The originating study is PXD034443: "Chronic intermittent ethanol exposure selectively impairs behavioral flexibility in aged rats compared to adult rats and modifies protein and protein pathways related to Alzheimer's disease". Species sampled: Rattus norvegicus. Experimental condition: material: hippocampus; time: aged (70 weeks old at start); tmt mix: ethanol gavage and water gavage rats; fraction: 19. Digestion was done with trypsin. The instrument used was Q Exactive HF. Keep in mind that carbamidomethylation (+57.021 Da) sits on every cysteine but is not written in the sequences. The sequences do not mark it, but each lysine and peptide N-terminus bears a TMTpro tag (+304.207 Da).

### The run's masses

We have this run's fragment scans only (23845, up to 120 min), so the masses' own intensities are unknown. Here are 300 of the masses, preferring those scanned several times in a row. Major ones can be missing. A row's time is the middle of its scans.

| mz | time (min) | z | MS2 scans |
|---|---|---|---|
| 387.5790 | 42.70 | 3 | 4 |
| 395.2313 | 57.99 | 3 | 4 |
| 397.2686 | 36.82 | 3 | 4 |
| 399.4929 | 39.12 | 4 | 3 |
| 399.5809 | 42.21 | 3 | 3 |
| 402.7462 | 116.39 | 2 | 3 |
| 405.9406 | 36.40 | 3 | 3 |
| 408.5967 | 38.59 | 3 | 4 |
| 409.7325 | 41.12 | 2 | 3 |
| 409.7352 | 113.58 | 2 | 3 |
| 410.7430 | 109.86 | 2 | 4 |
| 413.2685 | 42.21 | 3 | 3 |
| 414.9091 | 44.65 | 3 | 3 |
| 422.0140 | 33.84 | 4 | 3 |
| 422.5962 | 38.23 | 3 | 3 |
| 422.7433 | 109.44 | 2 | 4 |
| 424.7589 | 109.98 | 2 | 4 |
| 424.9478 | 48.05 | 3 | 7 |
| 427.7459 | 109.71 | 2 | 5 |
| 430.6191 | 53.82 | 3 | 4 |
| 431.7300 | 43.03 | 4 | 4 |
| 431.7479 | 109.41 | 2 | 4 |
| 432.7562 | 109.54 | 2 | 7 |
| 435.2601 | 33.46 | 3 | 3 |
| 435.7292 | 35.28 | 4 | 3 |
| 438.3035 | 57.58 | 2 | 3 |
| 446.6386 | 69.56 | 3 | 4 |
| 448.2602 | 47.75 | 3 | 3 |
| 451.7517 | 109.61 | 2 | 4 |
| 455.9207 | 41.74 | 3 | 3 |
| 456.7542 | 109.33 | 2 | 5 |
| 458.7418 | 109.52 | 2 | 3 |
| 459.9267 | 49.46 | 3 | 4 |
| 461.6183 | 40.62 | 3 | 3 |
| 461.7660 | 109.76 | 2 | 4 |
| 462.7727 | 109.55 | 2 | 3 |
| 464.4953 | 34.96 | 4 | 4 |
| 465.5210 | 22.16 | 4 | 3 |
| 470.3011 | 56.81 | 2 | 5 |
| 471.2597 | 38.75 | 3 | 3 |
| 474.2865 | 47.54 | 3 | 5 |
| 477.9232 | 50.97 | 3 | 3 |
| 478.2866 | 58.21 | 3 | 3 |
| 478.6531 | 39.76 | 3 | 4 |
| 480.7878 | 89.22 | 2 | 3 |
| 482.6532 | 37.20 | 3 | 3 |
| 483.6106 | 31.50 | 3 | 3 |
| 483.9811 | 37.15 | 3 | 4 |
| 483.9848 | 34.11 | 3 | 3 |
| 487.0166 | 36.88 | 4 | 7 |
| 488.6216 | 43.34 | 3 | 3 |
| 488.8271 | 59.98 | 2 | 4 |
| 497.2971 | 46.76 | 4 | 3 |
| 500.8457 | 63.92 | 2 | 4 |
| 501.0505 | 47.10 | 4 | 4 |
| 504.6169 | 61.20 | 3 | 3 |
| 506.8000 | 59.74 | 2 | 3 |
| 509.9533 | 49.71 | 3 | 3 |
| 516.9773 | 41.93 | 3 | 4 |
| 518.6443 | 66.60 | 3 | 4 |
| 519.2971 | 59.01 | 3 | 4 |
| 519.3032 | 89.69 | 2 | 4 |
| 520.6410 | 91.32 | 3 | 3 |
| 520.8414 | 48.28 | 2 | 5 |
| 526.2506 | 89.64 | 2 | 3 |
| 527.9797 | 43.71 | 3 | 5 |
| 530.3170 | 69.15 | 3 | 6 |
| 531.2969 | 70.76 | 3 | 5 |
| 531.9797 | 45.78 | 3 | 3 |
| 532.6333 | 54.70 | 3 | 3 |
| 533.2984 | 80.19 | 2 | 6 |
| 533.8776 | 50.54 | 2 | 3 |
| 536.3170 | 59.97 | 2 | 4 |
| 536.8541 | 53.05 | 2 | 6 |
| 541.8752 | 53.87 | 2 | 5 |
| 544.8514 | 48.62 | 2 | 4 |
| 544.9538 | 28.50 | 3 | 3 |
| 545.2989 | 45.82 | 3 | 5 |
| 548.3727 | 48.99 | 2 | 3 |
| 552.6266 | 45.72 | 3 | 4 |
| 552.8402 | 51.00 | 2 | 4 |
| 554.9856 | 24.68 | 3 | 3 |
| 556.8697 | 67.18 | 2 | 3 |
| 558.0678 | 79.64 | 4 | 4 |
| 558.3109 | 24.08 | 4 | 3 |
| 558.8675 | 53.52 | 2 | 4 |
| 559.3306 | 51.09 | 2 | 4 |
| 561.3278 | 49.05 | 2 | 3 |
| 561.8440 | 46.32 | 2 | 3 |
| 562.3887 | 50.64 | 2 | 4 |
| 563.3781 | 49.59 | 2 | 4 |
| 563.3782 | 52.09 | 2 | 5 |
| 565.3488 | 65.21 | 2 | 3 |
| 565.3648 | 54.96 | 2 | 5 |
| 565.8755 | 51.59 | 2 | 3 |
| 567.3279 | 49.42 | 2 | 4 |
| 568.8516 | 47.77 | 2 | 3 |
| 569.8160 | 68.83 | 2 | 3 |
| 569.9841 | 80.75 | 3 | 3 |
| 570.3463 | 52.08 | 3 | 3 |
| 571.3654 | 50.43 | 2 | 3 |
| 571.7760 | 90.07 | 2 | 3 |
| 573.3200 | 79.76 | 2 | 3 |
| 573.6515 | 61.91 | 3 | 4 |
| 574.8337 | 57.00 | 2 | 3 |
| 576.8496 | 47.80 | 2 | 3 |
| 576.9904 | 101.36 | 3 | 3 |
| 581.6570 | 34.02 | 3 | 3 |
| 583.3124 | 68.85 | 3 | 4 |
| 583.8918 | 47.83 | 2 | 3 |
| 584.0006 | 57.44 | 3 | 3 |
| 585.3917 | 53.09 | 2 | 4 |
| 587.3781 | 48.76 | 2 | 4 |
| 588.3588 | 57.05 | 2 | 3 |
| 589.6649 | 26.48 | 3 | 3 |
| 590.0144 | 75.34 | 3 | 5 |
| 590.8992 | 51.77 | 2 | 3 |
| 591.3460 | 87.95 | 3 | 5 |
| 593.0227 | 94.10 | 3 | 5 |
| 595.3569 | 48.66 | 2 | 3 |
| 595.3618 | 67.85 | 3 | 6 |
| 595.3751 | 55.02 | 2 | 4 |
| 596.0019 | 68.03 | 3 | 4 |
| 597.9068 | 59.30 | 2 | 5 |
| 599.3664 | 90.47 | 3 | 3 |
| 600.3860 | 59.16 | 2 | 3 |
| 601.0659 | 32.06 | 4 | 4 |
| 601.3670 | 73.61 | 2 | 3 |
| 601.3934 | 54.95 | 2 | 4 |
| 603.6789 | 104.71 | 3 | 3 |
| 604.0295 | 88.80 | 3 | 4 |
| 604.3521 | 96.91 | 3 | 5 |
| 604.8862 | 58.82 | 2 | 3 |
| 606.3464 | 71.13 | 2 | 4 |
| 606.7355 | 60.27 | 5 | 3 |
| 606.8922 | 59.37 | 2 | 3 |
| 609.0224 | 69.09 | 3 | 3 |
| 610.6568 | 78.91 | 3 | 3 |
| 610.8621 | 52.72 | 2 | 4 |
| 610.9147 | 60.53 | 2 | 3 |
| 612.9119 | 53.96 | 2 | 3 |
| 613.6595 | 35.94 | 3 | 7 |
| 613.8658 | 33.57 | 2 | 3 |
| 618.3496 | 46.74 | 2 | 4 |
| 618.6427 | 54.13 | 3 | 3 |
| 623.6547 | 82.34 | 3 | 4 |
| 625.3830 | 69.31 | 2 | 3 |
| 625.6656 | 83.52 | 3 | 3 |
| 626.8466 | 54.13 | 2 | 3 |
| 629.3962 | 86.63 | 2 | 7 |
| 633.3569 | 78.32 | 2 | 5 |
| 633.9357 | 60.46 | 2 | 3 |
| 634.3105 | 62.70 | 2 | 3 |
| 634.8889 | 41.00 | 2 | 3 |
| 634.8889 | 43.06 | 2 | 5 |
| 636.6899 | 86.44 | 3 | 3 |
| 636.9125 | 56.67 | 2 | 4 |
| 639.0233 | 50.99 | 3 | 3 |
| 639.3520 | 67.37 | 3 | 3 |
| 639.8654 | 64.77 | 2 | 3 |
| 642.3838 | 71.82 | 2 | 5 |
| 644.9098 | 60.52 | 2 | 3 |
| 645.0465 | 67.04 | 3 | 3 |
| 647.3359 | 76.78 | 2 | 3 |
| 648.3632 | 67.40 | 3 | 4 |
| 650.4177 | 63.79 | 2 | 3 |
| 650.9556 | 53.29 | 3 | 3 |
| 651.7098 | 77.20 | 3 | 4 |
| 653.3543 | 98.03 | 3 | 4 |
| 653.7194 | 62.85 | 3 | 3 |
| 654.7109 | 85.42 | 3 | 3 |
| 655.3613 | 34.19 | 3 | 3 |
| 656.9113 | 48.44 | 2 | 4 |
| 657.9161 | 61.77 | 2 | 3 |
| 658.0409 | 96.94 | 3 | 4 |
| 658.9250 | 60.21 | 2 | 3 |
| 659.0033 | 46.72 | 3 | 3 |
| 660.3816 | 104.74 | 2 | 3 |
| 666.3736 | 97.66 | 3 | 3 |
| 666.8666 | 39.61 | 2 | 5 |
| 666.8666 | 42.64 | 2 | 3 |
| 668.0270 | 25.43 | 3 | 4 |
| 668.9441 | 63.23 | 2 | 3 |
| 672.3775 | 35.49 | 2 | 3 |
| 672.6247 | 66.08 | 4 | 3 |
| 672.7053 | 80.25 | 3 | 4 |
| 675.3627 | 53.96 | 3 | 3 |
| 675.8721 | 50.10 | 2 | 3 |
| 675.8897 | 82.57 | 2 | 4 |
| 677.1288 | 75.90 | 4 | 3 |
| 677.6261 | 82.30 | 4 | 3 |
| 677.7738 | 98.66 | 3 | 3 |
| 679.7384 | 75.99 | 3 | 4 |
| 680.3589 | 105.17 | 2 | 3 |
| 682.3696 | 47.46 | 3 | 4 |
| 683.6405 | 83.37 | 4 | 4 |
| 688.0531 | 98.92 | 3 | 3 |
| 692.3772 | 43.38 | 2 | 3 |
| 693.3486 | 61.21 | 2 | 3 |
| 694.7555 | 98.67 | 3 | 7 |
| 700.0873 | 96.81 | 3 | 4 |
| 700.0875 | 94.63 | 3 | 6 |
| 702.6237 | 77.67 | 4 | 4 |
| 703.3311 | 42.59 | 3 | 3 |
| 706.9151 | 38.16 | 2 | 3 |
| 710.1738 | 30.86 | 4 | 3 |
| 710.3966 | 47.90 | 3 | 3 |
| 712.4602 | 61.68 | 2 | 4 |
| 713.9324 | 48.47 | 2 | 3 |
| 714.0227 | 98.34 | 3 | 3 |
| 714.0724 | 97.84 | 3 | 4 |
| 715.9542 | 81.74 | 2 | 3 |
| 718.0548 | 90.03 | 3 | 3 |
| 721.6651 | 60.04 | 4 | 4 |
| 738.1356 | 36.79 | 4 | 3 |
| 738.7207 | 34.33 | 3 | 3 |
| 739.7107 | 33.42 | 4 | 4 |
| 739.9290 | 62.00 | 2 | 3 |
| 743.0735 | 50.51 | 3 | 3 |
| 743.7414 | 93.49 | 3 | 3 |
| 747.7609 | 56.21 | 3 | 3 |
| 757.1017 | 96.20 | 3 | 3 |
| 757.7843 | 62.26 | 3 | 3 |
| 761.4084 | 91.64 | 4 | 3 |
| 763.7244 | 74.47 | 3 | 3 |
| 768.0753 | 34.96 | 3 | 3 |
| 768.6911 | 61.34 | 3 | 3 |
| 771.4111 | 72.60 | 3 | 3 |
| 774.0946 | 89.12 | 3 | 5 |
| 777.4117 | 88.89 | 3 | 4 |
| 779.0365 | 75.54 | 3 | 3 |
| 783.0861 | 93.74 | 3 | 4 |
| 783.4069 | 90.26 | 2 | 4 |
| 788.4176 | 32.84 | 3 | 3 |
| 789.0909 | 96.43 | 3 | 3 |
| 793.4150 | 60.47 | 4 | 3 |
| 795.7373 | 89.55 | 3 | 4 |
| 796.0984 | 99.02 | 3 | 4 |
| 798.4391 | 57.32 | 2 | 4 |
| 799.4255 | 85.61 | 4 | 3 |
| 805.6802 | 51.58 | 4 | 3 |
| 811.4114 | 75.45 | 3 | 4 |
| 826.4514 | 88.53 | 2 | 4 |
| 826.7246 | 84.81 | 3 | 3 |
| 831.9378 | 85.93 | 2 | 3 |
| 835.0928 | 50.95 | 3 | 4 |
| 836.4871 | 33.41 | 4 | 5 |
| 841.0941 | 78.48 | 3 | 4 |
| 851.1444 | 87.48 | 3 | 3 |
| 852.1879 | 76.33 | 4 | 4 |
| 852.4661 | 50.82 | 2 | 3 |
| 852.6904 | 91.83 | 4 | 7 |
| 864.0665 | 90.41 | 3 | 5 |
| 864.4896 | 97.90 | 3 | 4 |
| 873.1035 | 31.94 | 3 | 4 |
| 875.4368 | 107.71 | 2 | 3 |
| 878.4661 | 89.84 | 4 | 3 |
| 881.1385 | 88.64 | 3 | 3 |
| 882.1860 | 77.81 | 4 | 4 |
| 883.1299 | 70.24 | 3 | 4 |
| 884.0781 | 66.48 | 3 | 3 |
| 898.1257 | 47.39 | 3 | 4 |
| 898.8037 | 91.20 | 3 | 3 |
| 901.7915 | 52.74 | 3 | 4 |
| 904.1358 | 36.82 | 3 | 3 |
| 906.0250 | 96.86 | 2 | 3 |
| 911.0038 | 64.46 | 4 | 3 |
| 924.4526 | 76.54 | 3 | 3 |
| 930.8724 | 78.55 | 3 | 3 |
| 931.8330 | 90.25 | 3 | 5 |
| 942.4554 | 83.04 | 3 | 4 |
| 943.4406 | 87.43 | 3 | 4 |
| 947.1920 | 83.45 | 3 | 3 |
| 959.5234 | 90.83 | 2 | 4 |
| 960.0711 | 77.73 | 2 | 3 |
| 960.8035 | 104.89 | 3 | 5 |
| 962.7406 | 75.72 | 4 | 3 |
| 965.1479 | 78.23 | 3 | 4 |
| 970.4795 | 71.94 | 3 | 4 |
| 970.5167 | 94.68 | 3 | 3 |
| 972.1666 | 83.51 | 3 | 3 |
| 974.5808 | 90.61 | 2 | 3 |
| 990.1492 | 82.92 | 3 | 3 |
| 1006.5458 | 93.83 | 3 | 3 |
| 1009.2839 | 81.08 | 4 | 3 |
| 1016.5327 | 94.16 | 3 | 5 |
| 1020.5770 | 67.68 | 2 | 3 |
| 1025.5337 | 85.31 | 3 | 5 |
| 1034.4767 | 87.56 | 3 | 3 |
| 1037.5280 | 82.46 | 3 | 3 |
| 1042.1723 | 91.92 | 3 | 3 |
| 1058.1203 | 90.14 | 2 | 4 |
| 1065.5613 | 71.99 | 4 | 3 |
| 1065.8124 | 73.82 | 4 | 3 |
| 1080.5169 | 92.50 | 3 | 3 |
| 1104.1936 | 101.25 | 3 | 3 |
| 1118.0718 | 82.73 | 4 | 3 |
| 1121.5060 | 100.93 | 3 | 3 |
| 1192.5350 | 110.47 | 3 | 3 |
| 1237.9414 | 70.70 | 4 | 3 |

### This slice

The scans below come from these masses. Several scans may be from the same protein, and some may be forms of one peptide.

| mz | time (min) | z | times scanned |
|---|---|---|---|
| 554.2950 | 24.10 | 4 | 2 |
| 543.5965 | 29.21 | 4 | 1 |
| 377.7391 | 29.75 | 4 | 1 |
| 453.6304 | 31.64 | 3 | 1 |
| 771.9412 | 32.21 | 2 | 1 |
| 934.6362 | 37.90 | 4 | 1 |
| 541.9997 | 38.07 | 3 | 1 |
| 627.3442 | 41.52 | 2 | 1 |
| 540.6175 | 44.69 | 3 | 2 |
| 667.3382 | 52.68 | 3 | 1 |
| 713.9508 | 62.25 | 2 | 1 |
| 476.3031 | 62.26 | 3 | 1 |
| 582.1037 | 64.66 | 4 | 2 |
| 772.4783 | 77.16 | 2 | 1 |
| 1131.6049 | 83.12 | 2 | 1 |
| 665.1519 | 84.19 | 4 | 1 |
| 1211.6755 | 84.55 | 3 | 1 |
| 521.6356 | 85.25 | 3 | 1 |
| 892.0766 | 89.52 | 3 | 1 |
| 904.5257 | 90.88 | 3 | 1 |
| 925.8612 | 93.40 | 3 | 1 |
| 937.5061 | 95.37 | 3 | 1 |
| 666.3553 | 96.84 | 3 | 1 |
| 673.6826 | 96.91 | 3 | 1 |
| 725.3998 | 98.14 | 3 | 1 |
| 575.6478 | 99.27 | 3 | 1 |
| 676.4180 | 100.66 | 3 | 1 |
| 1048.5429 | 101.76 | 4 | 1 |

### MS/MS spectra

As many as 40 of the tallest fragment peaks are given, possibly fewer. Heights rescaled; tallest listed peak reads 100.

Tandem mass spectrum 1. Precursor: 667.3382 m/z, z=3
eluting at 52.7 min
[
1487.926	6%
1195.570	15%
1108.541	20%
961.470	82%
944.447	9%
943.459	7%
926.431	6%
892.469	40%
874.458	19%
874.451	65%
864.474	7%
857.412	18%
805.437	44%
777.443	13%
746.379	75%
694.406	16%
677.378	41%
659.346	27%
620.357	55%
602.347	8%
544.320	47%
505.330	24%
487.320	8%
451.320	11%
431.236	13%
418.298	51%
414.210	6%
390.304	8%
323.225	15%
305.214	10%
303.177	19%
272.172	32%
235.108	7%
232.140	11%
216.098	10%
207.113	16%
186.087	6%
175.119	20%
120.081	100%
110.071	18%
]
Putative IDs:
  LSDGQSFSQSDLQAGR	0.99
Protein: Chondroitin sulfate proteoglycan 4 (Cspg4, Q00657)
Fragment matches:
120.08 → immonium F
175.12 → y1
186.09 → internal GQ
207.11 → internal SF-CO
216.10 → internal QS
232.14 → y2
235.11 → internal SF
303.18 → y3
305.21 → tag ion
390.30 → a1
414.21 → y4-NH3
418.30 → b1
431.24 → y4
487.32 → b2-H2O
505.33 → b2
544.32 → y5
602.35 → b3-H2O
620.36 → b3
659.35 → y6
677.38 → b4
746.38 → y7
777.44 → a5
805.44 → b5
857.41 → y8-NH3
864.47 → a6
874.46 → b6-H2O
892.47 → b6
943.46 → y9-H2O
944.45 → y9-NH3
961.47 → y9
1108.54 → y10
1195.57 → y11

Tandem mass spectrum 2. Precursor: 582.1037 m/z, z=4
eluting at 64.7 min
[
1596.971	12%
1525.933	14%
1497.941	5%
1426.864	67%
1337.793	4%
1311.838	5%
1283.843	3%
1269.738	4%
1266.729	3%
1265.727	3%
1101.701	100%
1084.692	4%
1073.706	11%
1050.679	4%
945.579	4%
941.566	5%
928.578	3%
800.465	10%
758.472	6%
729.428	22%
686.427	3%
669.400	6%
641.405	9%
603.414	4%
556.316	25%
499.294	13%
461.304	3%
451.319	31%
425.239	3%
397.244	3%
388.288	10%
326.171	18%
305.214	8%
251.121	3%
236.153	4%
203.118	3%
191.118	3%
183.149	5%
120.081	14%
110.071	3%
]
Putative IDs:
  GHGLKPLDVAFMK	0.99
Protein: Septin-2 (Septin2, Q91Y81)
Fragment matches:
110.07 → immonium H
120.08 → immonium F
305.21 → tag ion
326.17 → internal PLD
425.24 → internal PLDV
451.32 → y1
499.29 → b2
556.32 → b3
603.41 → internal GLK
641.41 → a4
669.40 → b4
729.43 → y3
758.47 → internal KPLD
800.47 → y4
1073.71 → a5
1101.70 → b5
1283.84 → a7
1311.84 → b7
1426.86 → b8
1497.94 → a9
1525.93 → b9
1596.97 → b10

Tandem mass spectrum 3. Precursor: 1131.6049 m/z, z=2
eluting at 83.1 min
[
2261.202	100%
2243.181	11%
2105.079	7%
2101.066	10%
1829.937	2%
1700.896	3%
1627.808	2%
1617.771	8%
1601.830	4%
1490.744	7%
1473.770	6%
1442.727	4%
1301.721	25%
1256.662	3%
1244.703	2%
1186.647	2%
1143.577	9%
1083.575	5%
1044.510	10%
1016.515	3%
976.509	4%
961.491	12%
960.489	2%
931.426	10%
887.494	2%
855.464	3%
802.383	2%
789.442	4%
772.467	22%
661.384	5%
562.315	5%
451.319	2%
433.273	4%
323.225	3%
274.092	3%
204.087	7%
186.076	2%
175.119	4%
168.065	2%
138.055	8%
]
Putative IDs:
  QEVQGDGPFLDGINVTIR	0.99
Protein: Ubiquitin-protein ligase E3C (Ube3c, D3ZHB7)
Fragment matches:
175.12 → y1
433.27 → b1
562.32 → b2
661.38 → b3
772.47 → y7
789.44 → b4
887.49 → y8
961.49 → b6
1244.70 → y11
1301.72 → y12
1473.77 → y14
1490.74 → b11
1601.83 → y15
1700.90 → y16
1829.94 → y17

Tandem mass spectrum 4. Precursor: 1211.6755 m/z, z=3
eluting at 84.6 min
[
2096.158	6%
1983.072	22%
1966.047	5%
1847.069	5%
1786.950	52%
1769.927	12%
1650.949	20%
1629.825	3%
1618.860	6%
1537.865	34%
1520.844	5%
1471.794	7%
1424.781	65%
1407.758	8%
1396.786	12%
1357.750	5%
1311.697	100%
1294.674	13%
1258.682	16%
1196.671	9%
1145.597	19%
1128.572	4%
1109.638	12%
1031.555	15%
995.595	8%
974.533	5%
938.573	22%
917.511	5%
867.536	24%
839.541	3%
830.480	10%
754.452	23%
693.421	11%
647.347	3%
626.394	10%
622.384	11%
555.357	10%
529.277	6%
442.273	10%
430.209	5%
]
Putative IDs:
  HIAQLAGNSDLILPVPAFNVINGGSHAGNK	0.99
Protein: Gamma-enolase (Eno2, P07323)
Fragment matches:
430.21 → internal PAFN
442.27 → b1
529.28 → internal PAFNV
555.36 → b2
622.38 → y3
626.39 → b3
647.35 → b10-H2O²⁺
693.42 → y4
754.45 → b4
830.48 → y5
839.54 → a5
867.54 → b5
917.51 → y6
938.57 → b6
974.53 → y7
995.60 → b7
1031.56 → y8
1109.64 → b8
1128.57 → y9-NH3
1145.60 → y9
1196.67 → b9
1258.68 → y10
1294.67 → b10-NH3
1311.70 → b10
1357.75 → y11
1396.79 → a11
1407.76 → b11-NH3
1424.78 → b11
1471.79 → y12
1520.84 → b12-NH3
1537.87 → b12
1618.86 → y13
1650.95 → b13
1769.93 → y15-NH3
1786.95 → y15
1847.07 → b15
1966.05 → y17-NH3
1983.07 → y17
2096.16 → y18

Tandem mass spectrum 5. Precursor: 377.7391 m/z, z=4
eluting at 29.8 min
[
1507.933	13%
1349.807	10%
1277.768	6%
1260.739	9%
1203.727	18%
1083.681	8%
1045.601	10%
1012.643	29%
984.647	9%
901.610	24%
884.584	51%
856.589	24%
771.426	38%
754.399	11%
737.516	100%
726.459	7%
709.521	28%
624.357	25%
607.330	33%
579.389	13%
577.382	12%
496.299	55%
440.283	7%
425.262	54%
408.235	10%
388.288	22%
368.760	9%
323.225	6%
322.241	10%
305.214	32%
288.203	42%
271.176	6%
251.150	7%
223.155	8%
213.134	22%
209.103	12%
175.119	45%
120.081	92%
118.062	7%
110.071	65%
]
Putative IDs:
  KFQAHIR	0.99
Protein: IQ motif and SEC7 domain-containing protein 1 (Iqsec1, A0A0G2JUG7) (or a close relative)
Fragment matches:
110.07 → immonium H
120.08 → immonium F
175.12 → y1
209.10 → internal AH
213.13 → y3²⁺
223.16 → internal HI-CO
251.15 → internal HI
271.18 → y2-NH3
288.20 → y2
305.21 → tag ion
408.24 → y3-NH3
425.26 → y3
496.30 → y4
607.33 → y5-NH3
624.36 → y5
709.52 → a1
737.52 → b1
754.40 → y6-NH3
771.43 → y6
856.59 → a2
884.58 → b2
984.65 → a3
1012.64 → b3
1083.68 → b4
1507.93 → p

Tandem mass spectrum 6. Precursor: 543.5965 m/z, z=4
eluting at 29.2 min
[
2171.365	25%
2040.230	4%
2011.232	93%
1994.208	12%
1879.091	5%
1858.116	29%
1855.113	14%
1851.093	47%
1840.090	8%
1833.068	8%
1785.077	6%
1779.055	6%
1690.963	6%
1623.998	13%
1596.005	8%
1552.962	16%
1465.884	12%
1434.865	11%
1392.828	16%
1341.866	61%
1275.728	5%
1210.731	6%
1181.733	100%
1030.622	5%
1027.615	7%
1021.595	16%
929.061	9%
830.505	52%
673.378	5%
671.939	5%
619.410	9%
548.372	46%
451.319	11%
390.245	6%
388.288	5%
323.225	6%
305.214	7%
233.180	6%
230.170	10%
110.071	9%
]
Putative IDs:
  KGKDPNAPK	0.99
Protein: FACT complex subunit SSRP1 (Ssrp1, Q04931)
Fragment matches:
305.21 → tag ion
451.32 → y1
548.37 → y2
619.41 → y3
830.51 → y5
1341.87 → b4
1434.87 → y8
1552.96 → b6
1596.01 → a7
1624.00 → b7
2171.37 → p

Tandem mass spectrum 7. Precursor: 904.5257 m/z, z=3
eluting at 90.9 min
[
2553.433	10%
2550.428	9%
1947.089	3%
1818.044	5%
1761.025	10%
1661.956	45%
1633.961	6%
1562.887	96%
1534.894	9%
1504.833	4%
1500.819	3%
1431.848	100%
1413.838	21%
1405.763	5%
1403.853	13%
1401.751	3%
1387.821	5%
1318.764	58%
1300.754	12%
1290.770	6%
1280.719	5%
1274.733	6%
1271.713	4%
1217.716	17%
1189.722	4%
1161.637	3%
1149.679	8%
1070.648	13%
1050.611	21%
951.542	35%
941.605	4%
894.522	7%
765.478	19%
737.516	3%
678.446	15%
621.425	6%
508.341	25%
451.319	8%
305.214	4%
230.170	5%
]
Putative IDs:
  KGFEFTLMVVGESGLGK	0.99
Protein: Septin-2 (Septin2, Q91Y81)
Fragment matches:
305.21 → tag ion
451.32 → y1
508.34 → y2
621.43 → y3
678.45 → y4
737.52 → b1
765.48 → y5
894.52 → y6
941.61 → b3
951.54 → y7
1050.61 → y8
1070.65 → b4
1149.68 → y9
1189.72 → a5
1217.72 → b5
1280.72 → y10
1290.77 → a6
1300.75 → b6-H2O
1318.76 → b6
1403.85 → a7
1413.84 → b7-H2O
1431.85 → b7
1534.89 → a8
1562.89 → b8
1633.96 → a9
1661.96 → b9
1761.03 → b10
1818.04 → b11
1947.09 → b12

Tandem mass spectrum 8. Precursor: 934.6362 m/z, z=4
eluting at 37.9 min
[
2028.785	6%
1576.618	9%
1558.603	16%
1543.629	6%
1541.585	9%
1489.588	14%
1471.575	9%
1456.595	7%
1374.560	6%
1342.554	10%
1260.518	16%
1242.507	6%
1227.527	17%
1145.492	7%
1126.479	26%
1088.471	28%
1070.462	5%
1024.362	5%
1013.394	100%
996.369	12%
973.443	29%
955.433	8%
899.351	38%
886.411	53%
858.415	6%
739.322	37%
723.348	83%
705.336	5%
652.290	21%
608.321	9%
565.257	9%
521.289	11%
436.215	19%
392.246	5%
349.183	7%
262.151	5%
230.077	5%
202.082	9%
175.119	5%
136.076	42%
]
Putative IDs:
  SESDYSDGDNDSINSTSNSNDTINCSSESSSR	0.99
Protein: IQ motif and SEC7 domain-containing protein 1 (Iqsec1, A0A0G2JUG7)
Fragment matches:
136.08 → immonium Y
175.12 → y1
202.08 → internal NS
230.08 → internal DN
262.15 → y2
349.18 → y3
392.25 → b1
436.22 → y4
521.29 → b2
565.26 → y5
608.32 → b3
652.29 → y6
705.34 → b4-H2O
723.35 → b4
739.32 → y7
858.42 → a5
886.41 → b5
899.35 → y8
955.43 → b6-H2O
973.44 → b6
996.37 → y9-NH3
1013.39 → y9
1070.46 → b7-H2O
1088.47 → b7
1126.48 → y10
1145.49 → b8
1227.53 → y11
1242.51 → b9-H2O
1260.52 → b9
1342.55 → y12
1374.56 → b10
1456.60 → y13
1471.58 → b11-H2O
1489.59 → b11
1543.63 → y14
1558.60 → b12-H2O
1576.62 → b12

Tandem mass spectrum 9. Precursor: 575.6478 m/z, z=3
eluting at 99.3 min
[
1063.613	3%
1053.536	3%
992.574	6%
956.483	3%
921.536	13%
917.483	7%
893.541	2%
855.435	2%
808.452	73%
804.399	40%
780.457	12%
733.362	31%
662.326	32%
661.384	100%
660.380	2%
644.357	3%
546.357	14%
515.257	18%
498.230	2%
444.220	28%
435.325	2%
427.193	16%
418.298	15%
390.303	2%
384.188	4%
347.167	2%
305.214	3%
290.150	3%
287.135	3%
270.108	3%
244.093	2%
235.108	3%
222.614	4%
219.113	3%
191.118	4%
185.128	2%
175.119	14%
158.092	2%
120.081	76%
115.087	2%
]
Putative IDs:
  LQDFLAAFAPGDR	0.99
Protein: non-specific serine/threonine protein kinase (Mast3, A0A8I6A5R8)
Fragment matches:
120.08 → immonium F
158.09 → y1-NH3
175.12 → y1
185.13 → internal LA
191.12 → internal AF-CO
219.11 → internal AF
222.61 → y4²⁺
244.09 → internal QD
270.11 → internal PGD
290.15 → internal AAF
305.21 → tag ion
347.17 → y3
390.30 → a1
418.30 → b1
427.19 → y4-NH3
444.22 → y4
498.23 → y5-NH3
515.26 → y5
546.36 → b2
644.36 → b3-NH3
661.38 → b3
662.33 → y6
733.36 → y7
780.46 → a4
804.40 → y8
808.45 → b4
893.54 → a5
917.48 → y9
921.54 → b5
992.57 → b6
1063.61 → b7

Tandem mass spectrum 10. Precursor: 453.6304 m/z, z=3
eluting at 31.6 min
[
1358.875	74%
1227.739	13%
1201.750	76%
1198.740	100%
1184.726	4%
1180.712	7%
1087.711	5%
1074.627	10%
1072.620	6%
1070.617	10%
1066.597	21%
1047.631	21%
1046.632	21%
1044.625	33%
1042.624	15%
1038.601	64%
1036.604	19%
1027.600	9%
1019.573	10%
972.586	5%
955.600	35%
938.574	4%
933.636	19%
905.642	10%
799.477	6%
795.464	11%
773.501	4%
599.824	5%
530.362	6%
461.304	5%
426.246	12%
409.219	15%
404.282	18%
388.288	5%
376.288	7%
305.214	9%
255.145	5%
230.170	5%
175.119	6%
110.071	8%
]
Putative IDs:
  VPKPGPR	0.95
Protein: NADH dehydrogenase [ubiquinone] flavoprotein 2, mitochondrial (Ndufv2, P19234)
Fragment matches:
175.12 → y1
255.15 → y2-NH3
305.21 → tag ion
376.29 → a1
404.28 → b1
409.22 → y4-NH3
426.25 → y4
905.64 → a3
933.64 → b3
938.57 → y6-NH3
955.60 → y6
1087.71 → b5
1358.88 → p

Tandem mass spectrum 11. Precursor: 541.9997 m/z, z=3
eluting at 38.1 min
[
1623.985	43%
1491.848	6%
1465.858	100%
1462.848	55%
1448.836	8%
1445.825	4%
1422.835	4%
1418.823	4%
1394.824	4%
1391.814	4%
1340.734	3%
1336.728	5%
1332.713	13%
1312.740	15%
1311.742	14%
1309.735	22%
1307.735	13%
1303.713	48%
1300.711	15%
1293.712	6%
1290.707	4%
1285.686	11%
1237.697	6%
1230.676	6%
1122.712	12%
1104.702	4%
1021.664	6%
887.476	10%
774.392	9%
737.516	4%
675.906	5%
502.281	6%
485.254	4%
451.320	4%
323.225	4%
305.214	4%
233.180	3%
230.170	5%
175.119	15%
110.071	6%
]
Putative IDs:
  KIGNTPMVR	0.90
Protein: Cystathionine beta-synthase (Cbs, P32232)
Fragment matches:
175.12 → y1
305.21 → tag ion
485.25 → y4-NH3
502.28 → y4
675.91 → b7²⁺
737.52 → b1
774.39 → y7
887.48 → y8
1021.66 → b4
1104.70 → b5-H2O
1122.71 → b5
1623.99 → p

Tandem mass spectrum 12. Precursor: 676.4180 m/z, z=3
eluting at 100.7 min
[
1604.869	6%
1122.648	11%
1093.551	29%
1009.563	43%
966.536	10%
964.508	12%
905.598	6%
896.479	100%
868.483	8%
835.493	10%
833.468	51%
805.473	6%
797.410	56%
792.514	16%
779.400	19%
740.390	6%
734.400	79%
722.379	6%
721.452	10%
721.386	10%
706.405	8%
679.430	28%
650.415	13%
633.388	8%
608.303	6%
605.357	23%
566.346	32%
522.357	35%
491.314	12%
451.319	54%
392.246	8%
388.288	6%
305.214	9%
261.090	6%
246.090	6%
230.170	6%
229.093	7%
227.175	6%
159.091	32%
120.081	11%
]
Putative IDs:
  GYNTGVILLLLDK	0.99
Protein: LARGE xylosyl- and glucuronyltransferase 1 (Large1, A0A0G2K618)
Fragment matches:
227.18 → internal IL
305.21 → tag ion
451.32 → y1
566.35 → y2
679.43 → y3
722.38 → b4-H2O
740.39 → b4
779.40 → b5-H2O
792.51 → y4
797.41 → b5
868.48 → a6
896.48 → b6
905.60 → y5
1009.56 → b7
1122.65 → b8

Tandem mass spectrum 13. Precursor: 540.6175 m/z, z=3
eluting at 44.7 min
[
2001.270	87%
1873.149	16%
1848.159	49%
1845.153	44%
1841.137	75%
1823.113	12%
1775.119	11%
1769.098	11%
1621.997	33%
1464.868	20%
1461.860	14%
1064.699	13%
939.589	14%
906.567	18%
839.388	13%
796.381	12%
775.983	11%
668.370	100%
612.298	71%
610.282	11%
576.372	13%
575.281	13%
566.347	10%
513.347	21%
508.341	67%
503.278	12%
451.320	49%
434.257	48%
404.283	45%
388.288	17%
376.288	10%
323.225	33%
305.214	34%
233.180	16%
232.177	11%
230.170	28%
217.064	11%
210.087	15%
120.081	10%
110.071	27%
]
Putative IDs:
  TDGCTICGK	0.99
Protein: Zinc finger protein 300 (Zfp300, M0RD89)
Fragment matches:
305.21 → tag ion
451.32 → y1
503.28 → b2-H2O
508.34 → y2
668.37 → y3
839.39 → b5

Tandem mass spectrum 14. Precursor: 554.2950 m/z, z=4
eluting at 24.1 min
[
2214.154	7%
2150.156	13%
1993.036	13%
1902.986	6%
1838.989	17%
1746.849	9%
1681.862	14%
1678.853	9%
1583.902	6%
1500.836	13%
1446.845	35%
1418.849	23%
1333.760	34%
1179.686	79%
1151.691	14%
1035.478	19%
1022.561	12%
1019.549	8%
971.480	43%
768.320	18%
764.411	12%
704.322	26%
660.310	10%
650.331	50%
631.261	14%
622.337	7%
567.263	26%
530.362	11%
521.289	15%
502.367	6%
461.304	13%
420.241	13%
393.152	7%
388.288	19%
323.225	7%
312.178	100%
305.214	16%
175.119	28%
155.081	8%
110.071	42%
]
Putative IDs:
  DTEPKPGLHGM[Oxidation]DHR	0.99
Protein: IQ motif and SEC7 domain-containing protein 1 (Iqsec1, A0A0G2JUG7)
Fragment matches:
110.07 → immonium H
155.08 → internal PG
175.12 → y1
305.21 → tag ion
312.18 → y2
420.24 → b1
502.37 → internal PK-CO
521.29 → b2
530.36 → internal PK
567.26 → y5-CH4SO
622.34 → a3
631.26 → y5
650.33 → b3
704.32 → y6-CH4SO
768.32 → y6
971.48 → y9-CH4SO
1035.48 → y9
1151.69 → a5
1179.69 → b5
1333.76 → b7
1418.85 → a8
1446.85 → b8
1500.84 → y11-CH4SO
1583.90 → b9
1838.99 → b12-CH4SO
1902.99 → b12
2214.15 → p

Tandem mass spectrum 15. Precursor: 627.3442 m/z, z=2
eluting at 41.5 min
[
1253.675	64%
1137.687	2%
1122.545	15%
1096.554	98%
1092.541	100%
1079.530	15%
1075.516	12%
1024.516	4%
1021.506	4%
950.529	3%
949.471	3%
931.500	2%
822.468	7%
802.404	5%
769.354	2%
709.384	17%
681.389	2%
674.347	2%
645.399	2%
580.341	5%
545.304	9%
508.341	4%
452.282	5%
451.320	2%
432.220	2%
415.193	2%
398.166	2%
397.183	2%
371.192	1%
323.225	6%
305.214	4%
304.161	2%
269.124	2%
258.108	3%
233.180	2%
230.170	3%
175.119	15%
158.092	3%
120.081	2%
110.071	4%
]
Putative IDs:
  FQEIQER	0.99
Protein: Guanylate cyclase soluble subunit alpha-2 (Gucy1a2, Q9WVI4)
Fragment matches:
120.08 → immonium F
158.09 → y1-NH3
175.12 → y1
304.16 → y2
305.21 → tag ion
415.19 → y3-NH3
432.22 → y3
452.28 → b1
545.30 → y4
580.34 → b2
674.35 → y5
681.39 → a3
709.38 → b3
802.40 → y6
822.47 → b4
950.53 → b5
1253.68 → p

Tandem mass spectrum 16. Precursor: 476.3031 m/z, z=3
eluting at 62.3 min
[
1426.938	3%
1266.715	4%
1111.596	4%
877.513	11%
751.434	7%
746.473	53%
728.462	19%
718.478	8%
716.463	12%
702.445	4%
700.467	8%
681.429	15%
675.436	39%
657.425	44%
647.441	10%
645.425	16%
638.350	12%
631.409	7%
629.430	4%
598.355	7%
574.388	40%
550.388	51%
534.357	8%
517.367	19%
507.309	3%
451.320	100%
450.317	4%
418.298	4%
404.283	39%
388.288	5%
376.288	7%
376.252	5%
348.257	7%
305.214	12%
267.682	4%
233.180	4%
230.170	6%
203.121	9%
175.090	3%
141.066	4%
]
Putative IDs:
  VIGTAMVK	0.99
Protein: Small ribosomal subunit protein uS17m (Mrps17, A6J0Q4)
Fragment matches:
305.21 → tag ion
376.29 → a1
404.28 → b1
451.32 → y1
517.37 → b2
550.39 → y2
574.39 → b3
647.44 → a4
657.43 → b4-H2O
675.44 → b4
681.43 → y3
718.48 → a5
728.46 → b5-H2O
746.47 → b5
877.51 → b6

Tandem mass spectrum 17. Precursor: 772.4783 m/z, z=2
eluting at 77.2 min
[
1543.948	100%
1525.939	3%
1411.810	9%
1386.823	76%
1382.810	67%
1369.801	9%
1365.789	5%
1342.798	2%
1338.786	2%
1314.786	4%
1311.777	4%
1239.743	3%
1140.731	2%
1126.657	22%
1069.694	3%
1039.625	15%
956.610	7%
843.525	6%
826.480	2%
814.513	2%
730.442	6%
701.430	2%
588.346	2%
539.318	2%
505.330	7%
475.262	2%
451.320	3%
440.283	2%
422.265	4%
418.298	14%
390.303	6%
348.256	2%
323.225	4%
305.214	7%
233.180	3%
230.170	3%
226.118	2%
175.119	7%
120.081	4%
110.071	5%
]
Putative IDs:
  ISPQLLLATQR	0.99
Protein: Metal transporter (Cnnm3, D4ACK7)
Fragment matches:
175.12 → y1
305.21 → tag ion
390.30 → a1
418.30 → b1
475.26 → y4
505.33 → b2
588.35 → y5
701.43 → y6
730.44 → b4
814.51 → y7
843.53 → b5
956.61 → b6
1039.63 → y9
1069.69 → b7
1126.66 → y10
1140.73 → b8
1543.95 → p

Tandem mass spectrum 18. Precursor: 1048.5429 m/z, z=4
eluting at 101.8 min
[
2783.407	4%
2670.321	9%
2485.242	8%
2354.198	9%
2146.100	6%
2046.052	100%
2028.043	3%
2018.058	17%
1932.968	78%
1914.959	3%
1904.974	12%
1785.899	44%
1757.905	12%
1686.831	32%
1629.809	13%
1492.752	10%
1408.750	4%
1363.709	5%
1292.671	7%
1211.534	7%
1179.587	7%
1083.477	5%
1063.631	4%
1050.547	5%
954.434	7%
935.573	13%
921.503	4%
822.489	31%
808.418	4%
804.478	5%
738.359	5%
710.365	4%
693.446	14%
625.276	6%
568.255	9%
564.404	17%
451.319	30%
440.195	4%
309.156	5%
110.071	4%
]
Putative IDs:
  LCTEIEELAEHGVFLPPNMQGLTDEQIEELK	0.99
Protein: Cilia- and flagella-associated protein 298 (Cfap298, Q5U3Z0)
Fragment matches:
110.07 → immonium H
309.16 → internal PPN
440.20 → internal PPNM
451.32 → y1
564.40 → y2
568.26 → internal PPNMQ
625.28 → internal PPNMQG
693.45 → y3
804.48 → y4-H2O
808.42 → b4
822.49 → y4
921.50 → b5
935.57 → y5
1050.55 → b6
1063.63 → y6
1179.59 → b7
1292.67 → b8
1363.71 → b9
1408.75 → y9
1492.75 → b10
1629.81 → b11
1686.83 → b12
1757.91 → a13
1785.90 → b13
1904.97 → a14
1914.96 → b14-H2O
1932.97 → b14
2018.06 → a15
2028.04 → b15-H2O
2046.05 → b15
2146.10 → y16
2354.20 → b18
2485.24 → b19
2670.32 → b21
2783.41 → b22

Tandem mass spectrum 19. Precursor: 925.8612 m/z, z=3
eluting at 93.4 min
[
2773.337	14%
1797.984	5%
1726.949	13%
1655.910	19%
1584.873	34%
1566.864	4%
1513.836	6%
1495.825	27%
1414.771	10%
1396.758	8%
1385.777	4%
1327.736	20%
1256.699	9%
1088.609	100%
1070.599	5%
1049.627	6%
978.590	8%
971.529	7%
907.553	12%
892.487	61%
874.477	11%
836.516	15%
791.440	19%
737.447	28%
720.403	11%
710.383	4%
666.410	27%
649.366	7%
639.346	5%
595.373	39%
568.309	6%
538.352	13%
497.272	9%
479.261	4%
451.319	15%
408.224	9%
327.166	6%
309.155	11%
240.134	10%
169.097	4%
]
Putative IDs:
  AAAMAATPVPAASVAAAAAAVAAGSK	0.99
Protein: Guanylate cyclase soluble subunit alpha-2 (Gucy1a2, Q9WVI4)
Fragment matches:
169.10 → internal PA
240.13 → internal PAA
327.17 → internal PAAS
451.32 → y1
497.27 → internal PAASVA
538.35 → y2
595.37 → y3
649.37 → b4
666.41 → y4
720.40 → b5
737.45 → y5
791.44 → b6
836.52 → y6
874.48 → b7-H2O
892.49 → b7
907.55 → y7
971.53 → b8-H2O
978.59 → y8
1049.63 → y9
1070.60 → b9-H2O
1088.61 → b9
1256.70 → b11
1327.74 → b12
1396.76 → b13-H2O
1414.77 → b13
1495.83 → b14-H2O
1513.84 → b14
1566.86 → b15-H2O
1584.87 → b15
1655.91 → b16
1726.95 → b17
1797.98 → b18

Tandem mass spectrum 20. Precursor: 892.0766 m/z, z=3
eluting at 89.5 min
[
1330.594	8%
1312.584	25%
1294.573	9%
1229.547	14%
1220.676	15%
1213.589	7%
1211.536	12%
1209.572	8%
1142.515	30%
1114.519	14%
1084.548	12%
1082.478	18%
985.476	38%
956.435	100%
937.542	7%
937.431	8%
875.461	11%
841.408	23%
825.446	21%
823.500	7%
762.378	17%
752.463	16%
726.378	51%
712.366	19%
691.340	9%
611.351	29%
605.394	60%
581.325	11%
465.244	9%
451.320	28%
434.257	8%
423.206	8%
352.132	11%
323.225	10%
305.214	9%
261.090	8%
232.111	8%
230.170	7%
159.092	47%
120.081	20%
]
Putative IDs:
  EFMEDWSTMEVCVDCK	0.99
Protein: Spire-type actin nucleation factor 1 (Spire1, A0A0G2JZR0)
Fragment matches:
120.08 → immonium F
159.09 → immonium W
261.09 → internal ME
305.21 → tag ion
434.26 → b1
451.32 → y1
581.33 → b2
611.35 → y2
712.37 → b3
726.38 → y3
825.45 → y4
841.41 → b4
956.44 → b5
985.48 → y5
1084.55 → y6
1114.52 → a6
1142.52 → b6
1211.54 → b7-H2O
1213.59 → y7
1229.55 → b7
1312.58 → b8-H2O
1330.59 → b8

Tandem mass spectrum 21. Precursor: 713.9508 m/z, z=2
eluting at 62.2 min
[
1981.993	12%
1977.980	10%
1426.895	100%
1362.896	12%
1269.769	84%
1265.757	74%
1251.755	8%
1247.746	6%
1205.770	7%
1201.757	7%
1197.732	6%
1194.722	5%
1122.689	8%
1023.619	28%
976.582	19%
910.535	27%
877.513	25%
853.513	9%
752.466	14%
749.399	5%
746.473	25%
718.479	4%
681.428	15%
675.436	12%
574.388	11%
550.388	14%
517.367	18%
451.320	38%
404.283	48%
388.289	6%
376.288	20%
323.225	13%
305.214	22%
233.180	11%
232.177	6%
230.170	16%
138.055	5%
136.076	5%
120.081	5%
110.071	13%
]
The same neutral mass as scan 16, at another charge and at about the same time. The peaks in common include that scan's b2, b3, b4, b5, b6, y1, y2 and y3.
Putative IDs:
  VIGTAMVK	0.99
Protein: Small ribosomal subunit protein uS17m (Mrps17, A6J0Q4)
Fragment matches:
305.21 → tag ion
376.29 → a1
404.28 → b1
451.32 → y1
517.37 → b2
550.39 → y2
574.39 → b3
675.44 → b4
681.43 → y3
718.48 → a5
746.47 → b5
752.47 → y4
853.51 → y5
877.51 → b6
910.54 → y6
976.58 → b7
1023.62 → y7
1426.90 → p

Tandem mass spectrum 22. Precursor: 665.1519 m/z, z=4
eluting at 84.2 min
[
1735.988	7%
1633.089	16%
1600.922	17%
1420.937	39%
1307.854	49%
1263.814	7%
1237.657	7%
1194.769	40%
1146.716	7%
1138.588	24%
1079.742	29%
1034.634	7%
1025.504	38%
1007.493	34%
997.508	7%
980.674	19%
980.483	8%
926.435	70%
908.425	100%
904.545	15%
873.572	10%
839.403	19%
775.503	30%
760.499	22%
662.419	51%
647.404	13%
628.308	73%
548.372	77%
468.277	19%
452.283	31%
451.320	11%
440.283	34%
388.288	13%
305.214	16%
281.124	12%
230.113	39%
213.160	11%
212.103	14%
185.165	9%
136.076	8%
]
Putative IDs:
  YCPNSVLVIIDVKPK	0.99
Protein: 26S proteasome non-ATPase regulatory subunit 7 (Psmd7, A6IZ06)
Fragment matches:
136.08 → immonium Y
185.17 → internal VL-CO
212.10 → internal PN
213.16 → internal VL
305.21 → tag ion
440.28 → a1
451.32 → y1
468.28 → b1
548.37 → y2
628.31 → b2
647.40 → internal DVK
760.50 → y8²⁺
839.40 → b4
908.43 → b5-H2O
926.44 → b5
980.67 → y3
997.51 → a6
1007.49 → b6-H2O
1025.50 → b6
1079.74 → y4
1138.59 → b7
1194.77 → y5
1237.66 → b8
1307.85 → y6
1420.94 → y7
1633.09 → y9

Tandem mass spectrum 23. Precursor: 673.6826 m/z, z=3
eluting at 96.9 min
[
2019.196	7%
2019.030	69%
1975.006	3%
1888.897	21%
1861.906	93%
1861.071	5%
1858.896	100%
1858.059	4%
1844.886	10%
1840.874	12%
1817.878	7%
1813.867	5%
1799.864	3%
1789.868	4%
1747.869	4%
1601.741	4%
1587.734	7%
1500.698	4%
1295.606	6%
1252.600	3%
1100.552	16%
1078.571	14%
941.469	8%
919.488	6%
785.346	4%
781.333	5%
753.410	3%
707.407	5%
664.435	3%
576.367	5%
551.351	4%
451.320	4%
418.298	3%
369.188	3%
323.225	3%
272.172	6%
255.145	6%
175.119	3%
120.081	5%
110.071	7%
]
Putative IDs:
  LTGMPDLTLSFMNPR and a sodium ion in place of a proton (+21.982 Da), position not fixed by the fragments	0.90
Protein: AP-3 complex subunit mu-2 (Ap3m2, P53678)
Fragment matches:
120.08 → immonium F
175.12 → y1
255.15 → y2-NH3
272.17 → y2
369.19 → y3-NH3
418.30 → b1
576.37 → b3
707.41 → b4
941.47 → b6
1078.57 → y9
1295.61 → y11-NH3
1500.70 → y13
1601.74 → y14
1747.87 → b13
2019.03 → p

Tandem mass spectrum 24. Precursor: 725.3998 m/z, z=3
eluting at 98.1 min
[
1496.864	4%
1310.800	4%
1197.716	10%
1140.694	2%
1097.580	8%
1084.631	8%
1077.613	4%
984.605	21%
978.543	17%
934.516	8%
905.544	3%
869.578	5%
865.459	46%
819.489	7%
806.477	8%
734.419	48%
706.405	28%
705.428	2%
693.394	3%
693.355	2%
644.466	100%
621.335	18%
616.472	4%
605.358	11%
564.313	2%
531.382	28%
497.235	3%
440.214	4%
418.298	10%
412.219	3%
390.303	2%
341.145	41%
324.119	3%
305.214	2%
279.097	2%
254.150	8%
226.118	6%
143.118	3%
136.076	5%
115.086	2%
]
Putative IDs:
  GAMGIMLVYDITN[Ammonia-loss]GK	0.75
Protein: Ras-related protein Rab-10 (Rab10, P35281), if the peptide is right
Fragment matches:
136.08 → immonium Y
279.10 → internal YD
305.21 → tag ion
564.31 → b3
605.36 → y3
621.34 → b4
706.41 → y4
734.42 → b5
819.49 → y5
865.46 → b6
934.52 → y6
978.54 → b7
1077.61 → b8
1097.58 → y7

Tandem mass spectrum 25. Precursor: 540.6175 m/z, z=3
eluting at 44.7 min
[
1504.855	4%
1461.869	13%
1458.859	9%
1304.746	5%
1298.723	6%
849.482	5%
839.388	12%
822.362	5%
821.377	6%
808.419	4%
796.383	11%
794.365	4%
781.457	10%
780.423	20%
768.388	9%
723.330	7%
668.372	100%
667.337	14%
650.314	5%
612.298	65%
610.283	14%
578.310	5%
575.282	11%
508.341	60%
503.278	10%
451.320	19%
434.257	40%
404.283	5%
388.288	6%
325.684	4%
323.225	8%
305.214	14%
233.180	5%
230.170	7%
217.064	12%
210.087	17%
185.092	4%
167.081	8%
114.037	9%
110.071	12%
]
Same precursor as scan 13 and at about the same time. Shared peaks include scan 13's b5, y1, y2 and y3.
Putative IDs:
  TDGCTICGK	0.99
Protein: Zinc finger protein 300 (Zfp300, M0RD89)
Fragment matches:
305.21 → tag ion
451.32 → y1
503.28 → b2-H2O
508.34 → y2
578.31 → b3
668.37 → y3
781.46 → y4
821.38 → b5-H2O
839.39 → b5

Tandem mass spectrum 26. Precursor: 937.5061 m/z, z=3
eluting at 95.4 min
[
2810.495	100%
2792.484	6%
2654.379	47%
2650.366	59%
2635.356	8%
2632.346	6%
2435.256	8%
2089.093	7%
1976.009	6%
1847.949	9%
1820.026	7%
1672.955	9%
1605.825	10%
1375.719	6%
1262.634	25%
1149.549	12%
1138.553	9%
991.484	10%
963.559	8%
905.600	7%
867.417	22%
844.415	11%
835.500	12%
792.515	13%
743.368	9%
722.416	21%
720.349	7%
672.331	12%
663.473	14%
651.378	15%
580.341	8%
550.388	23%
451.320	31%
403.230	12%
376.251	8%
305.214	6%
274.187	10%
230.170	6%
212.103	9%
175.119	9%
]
Putative IDs:
  GDEGGFAPNILENSEALELVK	0.99
Protein: Gamma-enolase (Eno2, P07323)
Fragment matches:
305.21 → tag ion
451.32 → y1
550.39 → y2
663.47 → y3
720.35 → b5
792.52 → y4
867.42 → b6
905.60 → y5
1149.55 → b9
1262.63 → b10
1375.72 → b11
2810.50 → p

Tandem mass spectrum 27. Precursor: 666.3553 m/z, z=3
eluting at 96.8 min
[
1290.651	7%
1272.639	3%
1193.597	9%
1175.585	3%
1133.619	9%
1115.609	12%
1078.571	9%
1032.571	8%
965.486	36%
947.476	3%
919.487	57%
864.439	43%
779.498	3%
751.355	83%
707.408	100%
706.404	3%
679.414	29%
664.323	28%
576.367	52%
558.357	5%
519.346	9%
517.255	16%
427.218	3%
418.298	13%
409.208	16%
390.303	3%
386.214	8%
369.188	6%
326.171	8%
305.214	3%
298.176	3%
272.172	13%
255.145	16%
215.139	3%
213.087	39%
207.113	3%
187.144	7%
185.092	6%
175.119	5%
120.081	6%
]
Compared with scan 23, the neutral mass is about 21.98 Da lighter. The peaks in common include scan 23's b1, b3, b4, y1, y2 and y9. Shifted by that mass: scan 23's b6 to 919.49.
Putative IDs:
  LTGMPDLTLSFMNPR	0.99
Protein: AP-3 complex subunit mu-2 (Ap3m2, P53678)
Fragment matches:
120.08 → immonium F
175.12 → y1
185.09 → internal PD-CO
187.14 → internal LT-CO
213.09 → internal PD
215.14 → internal LT
255.15 → y2-NH3
272.17 → y2
305.21 → tag ion
326.17 → internal PDL
369.19 → y3-NH3
386.21 → y3
390.30 → a1
418.30 → b1
427.22 → internal PDLT
517.26 → y4
519.35 → b2
558.36 → b3-H2O
576.37 → b3
664.32 → y5
679.41 → a4
707.41 → b4
751.36 → y6
864.44 → y7
919.49 → b6
947.48 → y8-H2O
965.49 → y8
1032.57 → b7
1078.57 → y9
1115.61 → b8-H2O
1133.62 → b8
1175.59 → y10-H2O
1193.60 → y10
1272.64 → y11-H2O
1290.65 → y11

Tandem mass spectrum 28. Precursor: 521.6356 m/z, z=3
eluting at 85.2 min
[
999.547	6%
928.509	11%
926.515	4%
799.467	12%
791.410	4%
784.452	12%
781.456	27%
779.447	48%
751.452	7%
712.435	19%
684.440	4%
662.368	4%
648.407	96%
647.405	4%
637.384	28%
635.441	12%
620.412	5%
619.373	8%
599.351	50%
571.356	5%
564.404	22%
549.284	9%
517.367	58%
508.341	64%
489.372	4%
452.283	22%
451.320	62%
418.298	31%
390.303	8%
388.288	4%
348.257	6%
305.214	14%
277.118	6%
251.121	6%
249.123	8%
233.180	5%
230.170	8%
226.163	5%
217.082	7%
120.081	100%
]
Putative IDs:
  LVMMFEGK	0.99
Protein: Allograft inflammatory factor 1-like (Aif1l, A0ABK0LGL3)
Fragment matches:
120.08 → immonium F
226.16 → y1²⁺
249.12 → internal FE-CO
277.12 → internal FE
305.21 → tag ion
390.30 → a1
418.30 → b1
451.32 → y1
489.37 → a2
508.34 → y2
517.37 → b2
619.37 → y3-H2O
620.41 → a3
637.38 → y3
648.41 → b3
751.45 → a4
779.45 → b4
784.45 → y4
926.52 → b5

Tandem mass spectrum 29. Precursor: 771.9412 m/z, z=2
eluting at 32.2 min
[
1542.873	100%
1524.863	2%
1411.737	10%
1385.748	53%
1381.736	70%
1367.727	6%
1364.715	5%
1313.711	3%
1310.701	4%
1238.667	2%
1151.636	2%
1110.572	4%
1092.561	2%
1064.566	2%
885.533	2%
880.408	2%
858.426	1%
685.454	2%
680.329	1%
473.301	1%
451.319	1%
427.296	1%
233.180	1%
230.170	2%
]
Putative IDs:
  SHEAEVLK with a sodium ion in place of a proton (+21.982 Da) (unlocalised)	0.40
Protein: Stathmin (Stmn1, P13668), if the peptide is right
Fragment matches:
451.32 → y1
880.41 → b5
885.53 → y5
1064.57 → a7
1092.56 → b7
1151.64 → y7
1542.87 → p

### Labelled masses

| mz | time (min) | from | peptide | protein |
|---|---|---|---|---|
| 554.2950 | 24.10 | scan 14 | DTEPKPGLHGM[Oxidation]DHR | Iqsec1 |
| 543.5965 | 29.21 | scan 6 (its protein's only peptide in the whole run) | KGKDPNAPK | Ssrp1 (rests on one peptide) |
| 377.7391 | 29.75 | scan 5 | KFQAHIR | Iqsec1 (or a close relative) |
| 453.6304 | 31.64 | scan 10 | VPKPGPR | Ndufv2 |
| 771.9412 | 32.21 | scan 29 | SHEAEVLK and a sodium ion in place of a proton (+21.982 Da), position not fixed by the fragments (only a guess) | Stmn1, if the peptide is right |
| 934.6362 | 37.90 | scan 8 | SESDYSDGDNDSINSTSNSNDTINCSSESSSR | Iqsec1 |
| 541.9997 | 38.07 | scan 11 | KIGNTPMVR | Cbs |
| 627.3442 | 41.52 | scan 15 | FQEIQER | Gucy1a2 |
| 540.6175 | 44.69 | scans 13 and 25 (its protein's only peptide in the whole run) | TDGCTICGK | Zfp300 (rests on one peptide) |
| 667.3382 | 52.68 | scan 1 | LSDGQSFSQSDLQAGR | Cspg4 |
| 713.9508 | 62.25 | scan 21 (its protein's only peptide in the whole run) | VIGTAMVK | Mrps17 (rests on one peptide) |
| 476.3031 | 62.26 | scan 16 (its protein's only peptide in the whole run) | VIGTAMVK | Mrps17 (rests on one peptide) |
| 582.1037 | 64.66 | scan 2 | GHGLKPLDVAFMK | Septin2 |
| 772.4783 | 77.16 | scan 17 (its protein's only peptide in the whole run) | ISPQLLLATQR | Cnnm3 (rests on one peptide) |
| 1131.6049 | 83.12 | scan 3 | QEVQGDGPFLDGINVTIR | Ube3c |
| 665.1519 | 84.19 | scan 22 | YCPNSVLVIIDVKPK | Psmd7 |
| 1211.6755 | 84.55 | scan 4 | HIAQLAGNSDLILPVPAFNVINGGSHAGNK | Eno2 |
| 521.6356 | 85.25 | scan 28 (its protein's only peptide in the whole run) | LVMMFEGK | Aif1l (rests on one peptide) |
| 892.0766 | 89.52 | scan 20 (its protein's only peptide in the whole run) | EFMEDWSTMEVCVDCK | Spire1 (rests on one peptide) |
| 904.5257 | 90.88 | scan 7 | KGFEFTLMVVGESGLGK | Septin2 |
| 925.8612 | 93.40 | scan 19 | AAAMAATPVPAASVAAAAAAVAAGSK | Gucy1a2 |
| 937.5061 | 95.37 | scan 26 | GDEGGFAPNILENSEALELVK | Eno2 |
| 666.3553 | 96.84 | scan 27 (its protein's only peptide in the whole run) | LTGMPDLTLSFMNPR | Ap3m2 (rests on one peptide) |
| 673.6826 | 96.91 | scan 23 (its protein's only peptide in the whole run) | LTGMPDLTLSFMNPR + a sodium ion in place of a proton (+21.982 Da) (site open) | Ap3m2 (rests on one peptide) |
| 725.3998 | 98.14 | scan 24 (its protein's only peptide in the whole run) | GAMGIMLVYDITN[Ammonia-loss]GK (uncertain) | Rab10, if the peptide is right (rests on one peptide) |
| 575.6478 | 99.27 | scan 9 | LQDFLAAFAPGDR | Mast3 |
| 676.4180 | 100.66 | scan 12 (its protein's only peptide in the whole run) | GYNTGVILLLLDK | Large1 (rests on one peptide) |
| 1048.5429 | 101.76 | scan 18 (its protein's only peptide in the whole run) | LCTEIEELAEHGVFLPPNMQGLTDEQIEELK | Cfap298 (rests on one peptide) |

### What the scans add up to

- Scans 2 and 7: 2 peptides of Septin-2 (Septin2, Q91Y81). These scans cover residues 34-50 and 157-169 of its 361 residues.
- Scans 4 and 26: 2 peptides of Gamma-enolase (Eno2, P07323). These scans cover residues 133-162 and 208-228 of its 434 residues.
- Scans 5, 8 and 14: 3 peptides of IQ motif and SEC7 domain-containing protein 1 (Iqsec1, A0A0G2JUG7). These scans cover residues 277-290, 460-491 and 609-615 of its 962 residues. 1 of the peptides could also come from a close relative.
- Scans 15 and 19: 2 peptides of Guanylate cyclase soluble subunit alpha-2 (Gucy1a2, Q9WVI4). These scans cover residues 50-75 and 164-170 of its 730 residues.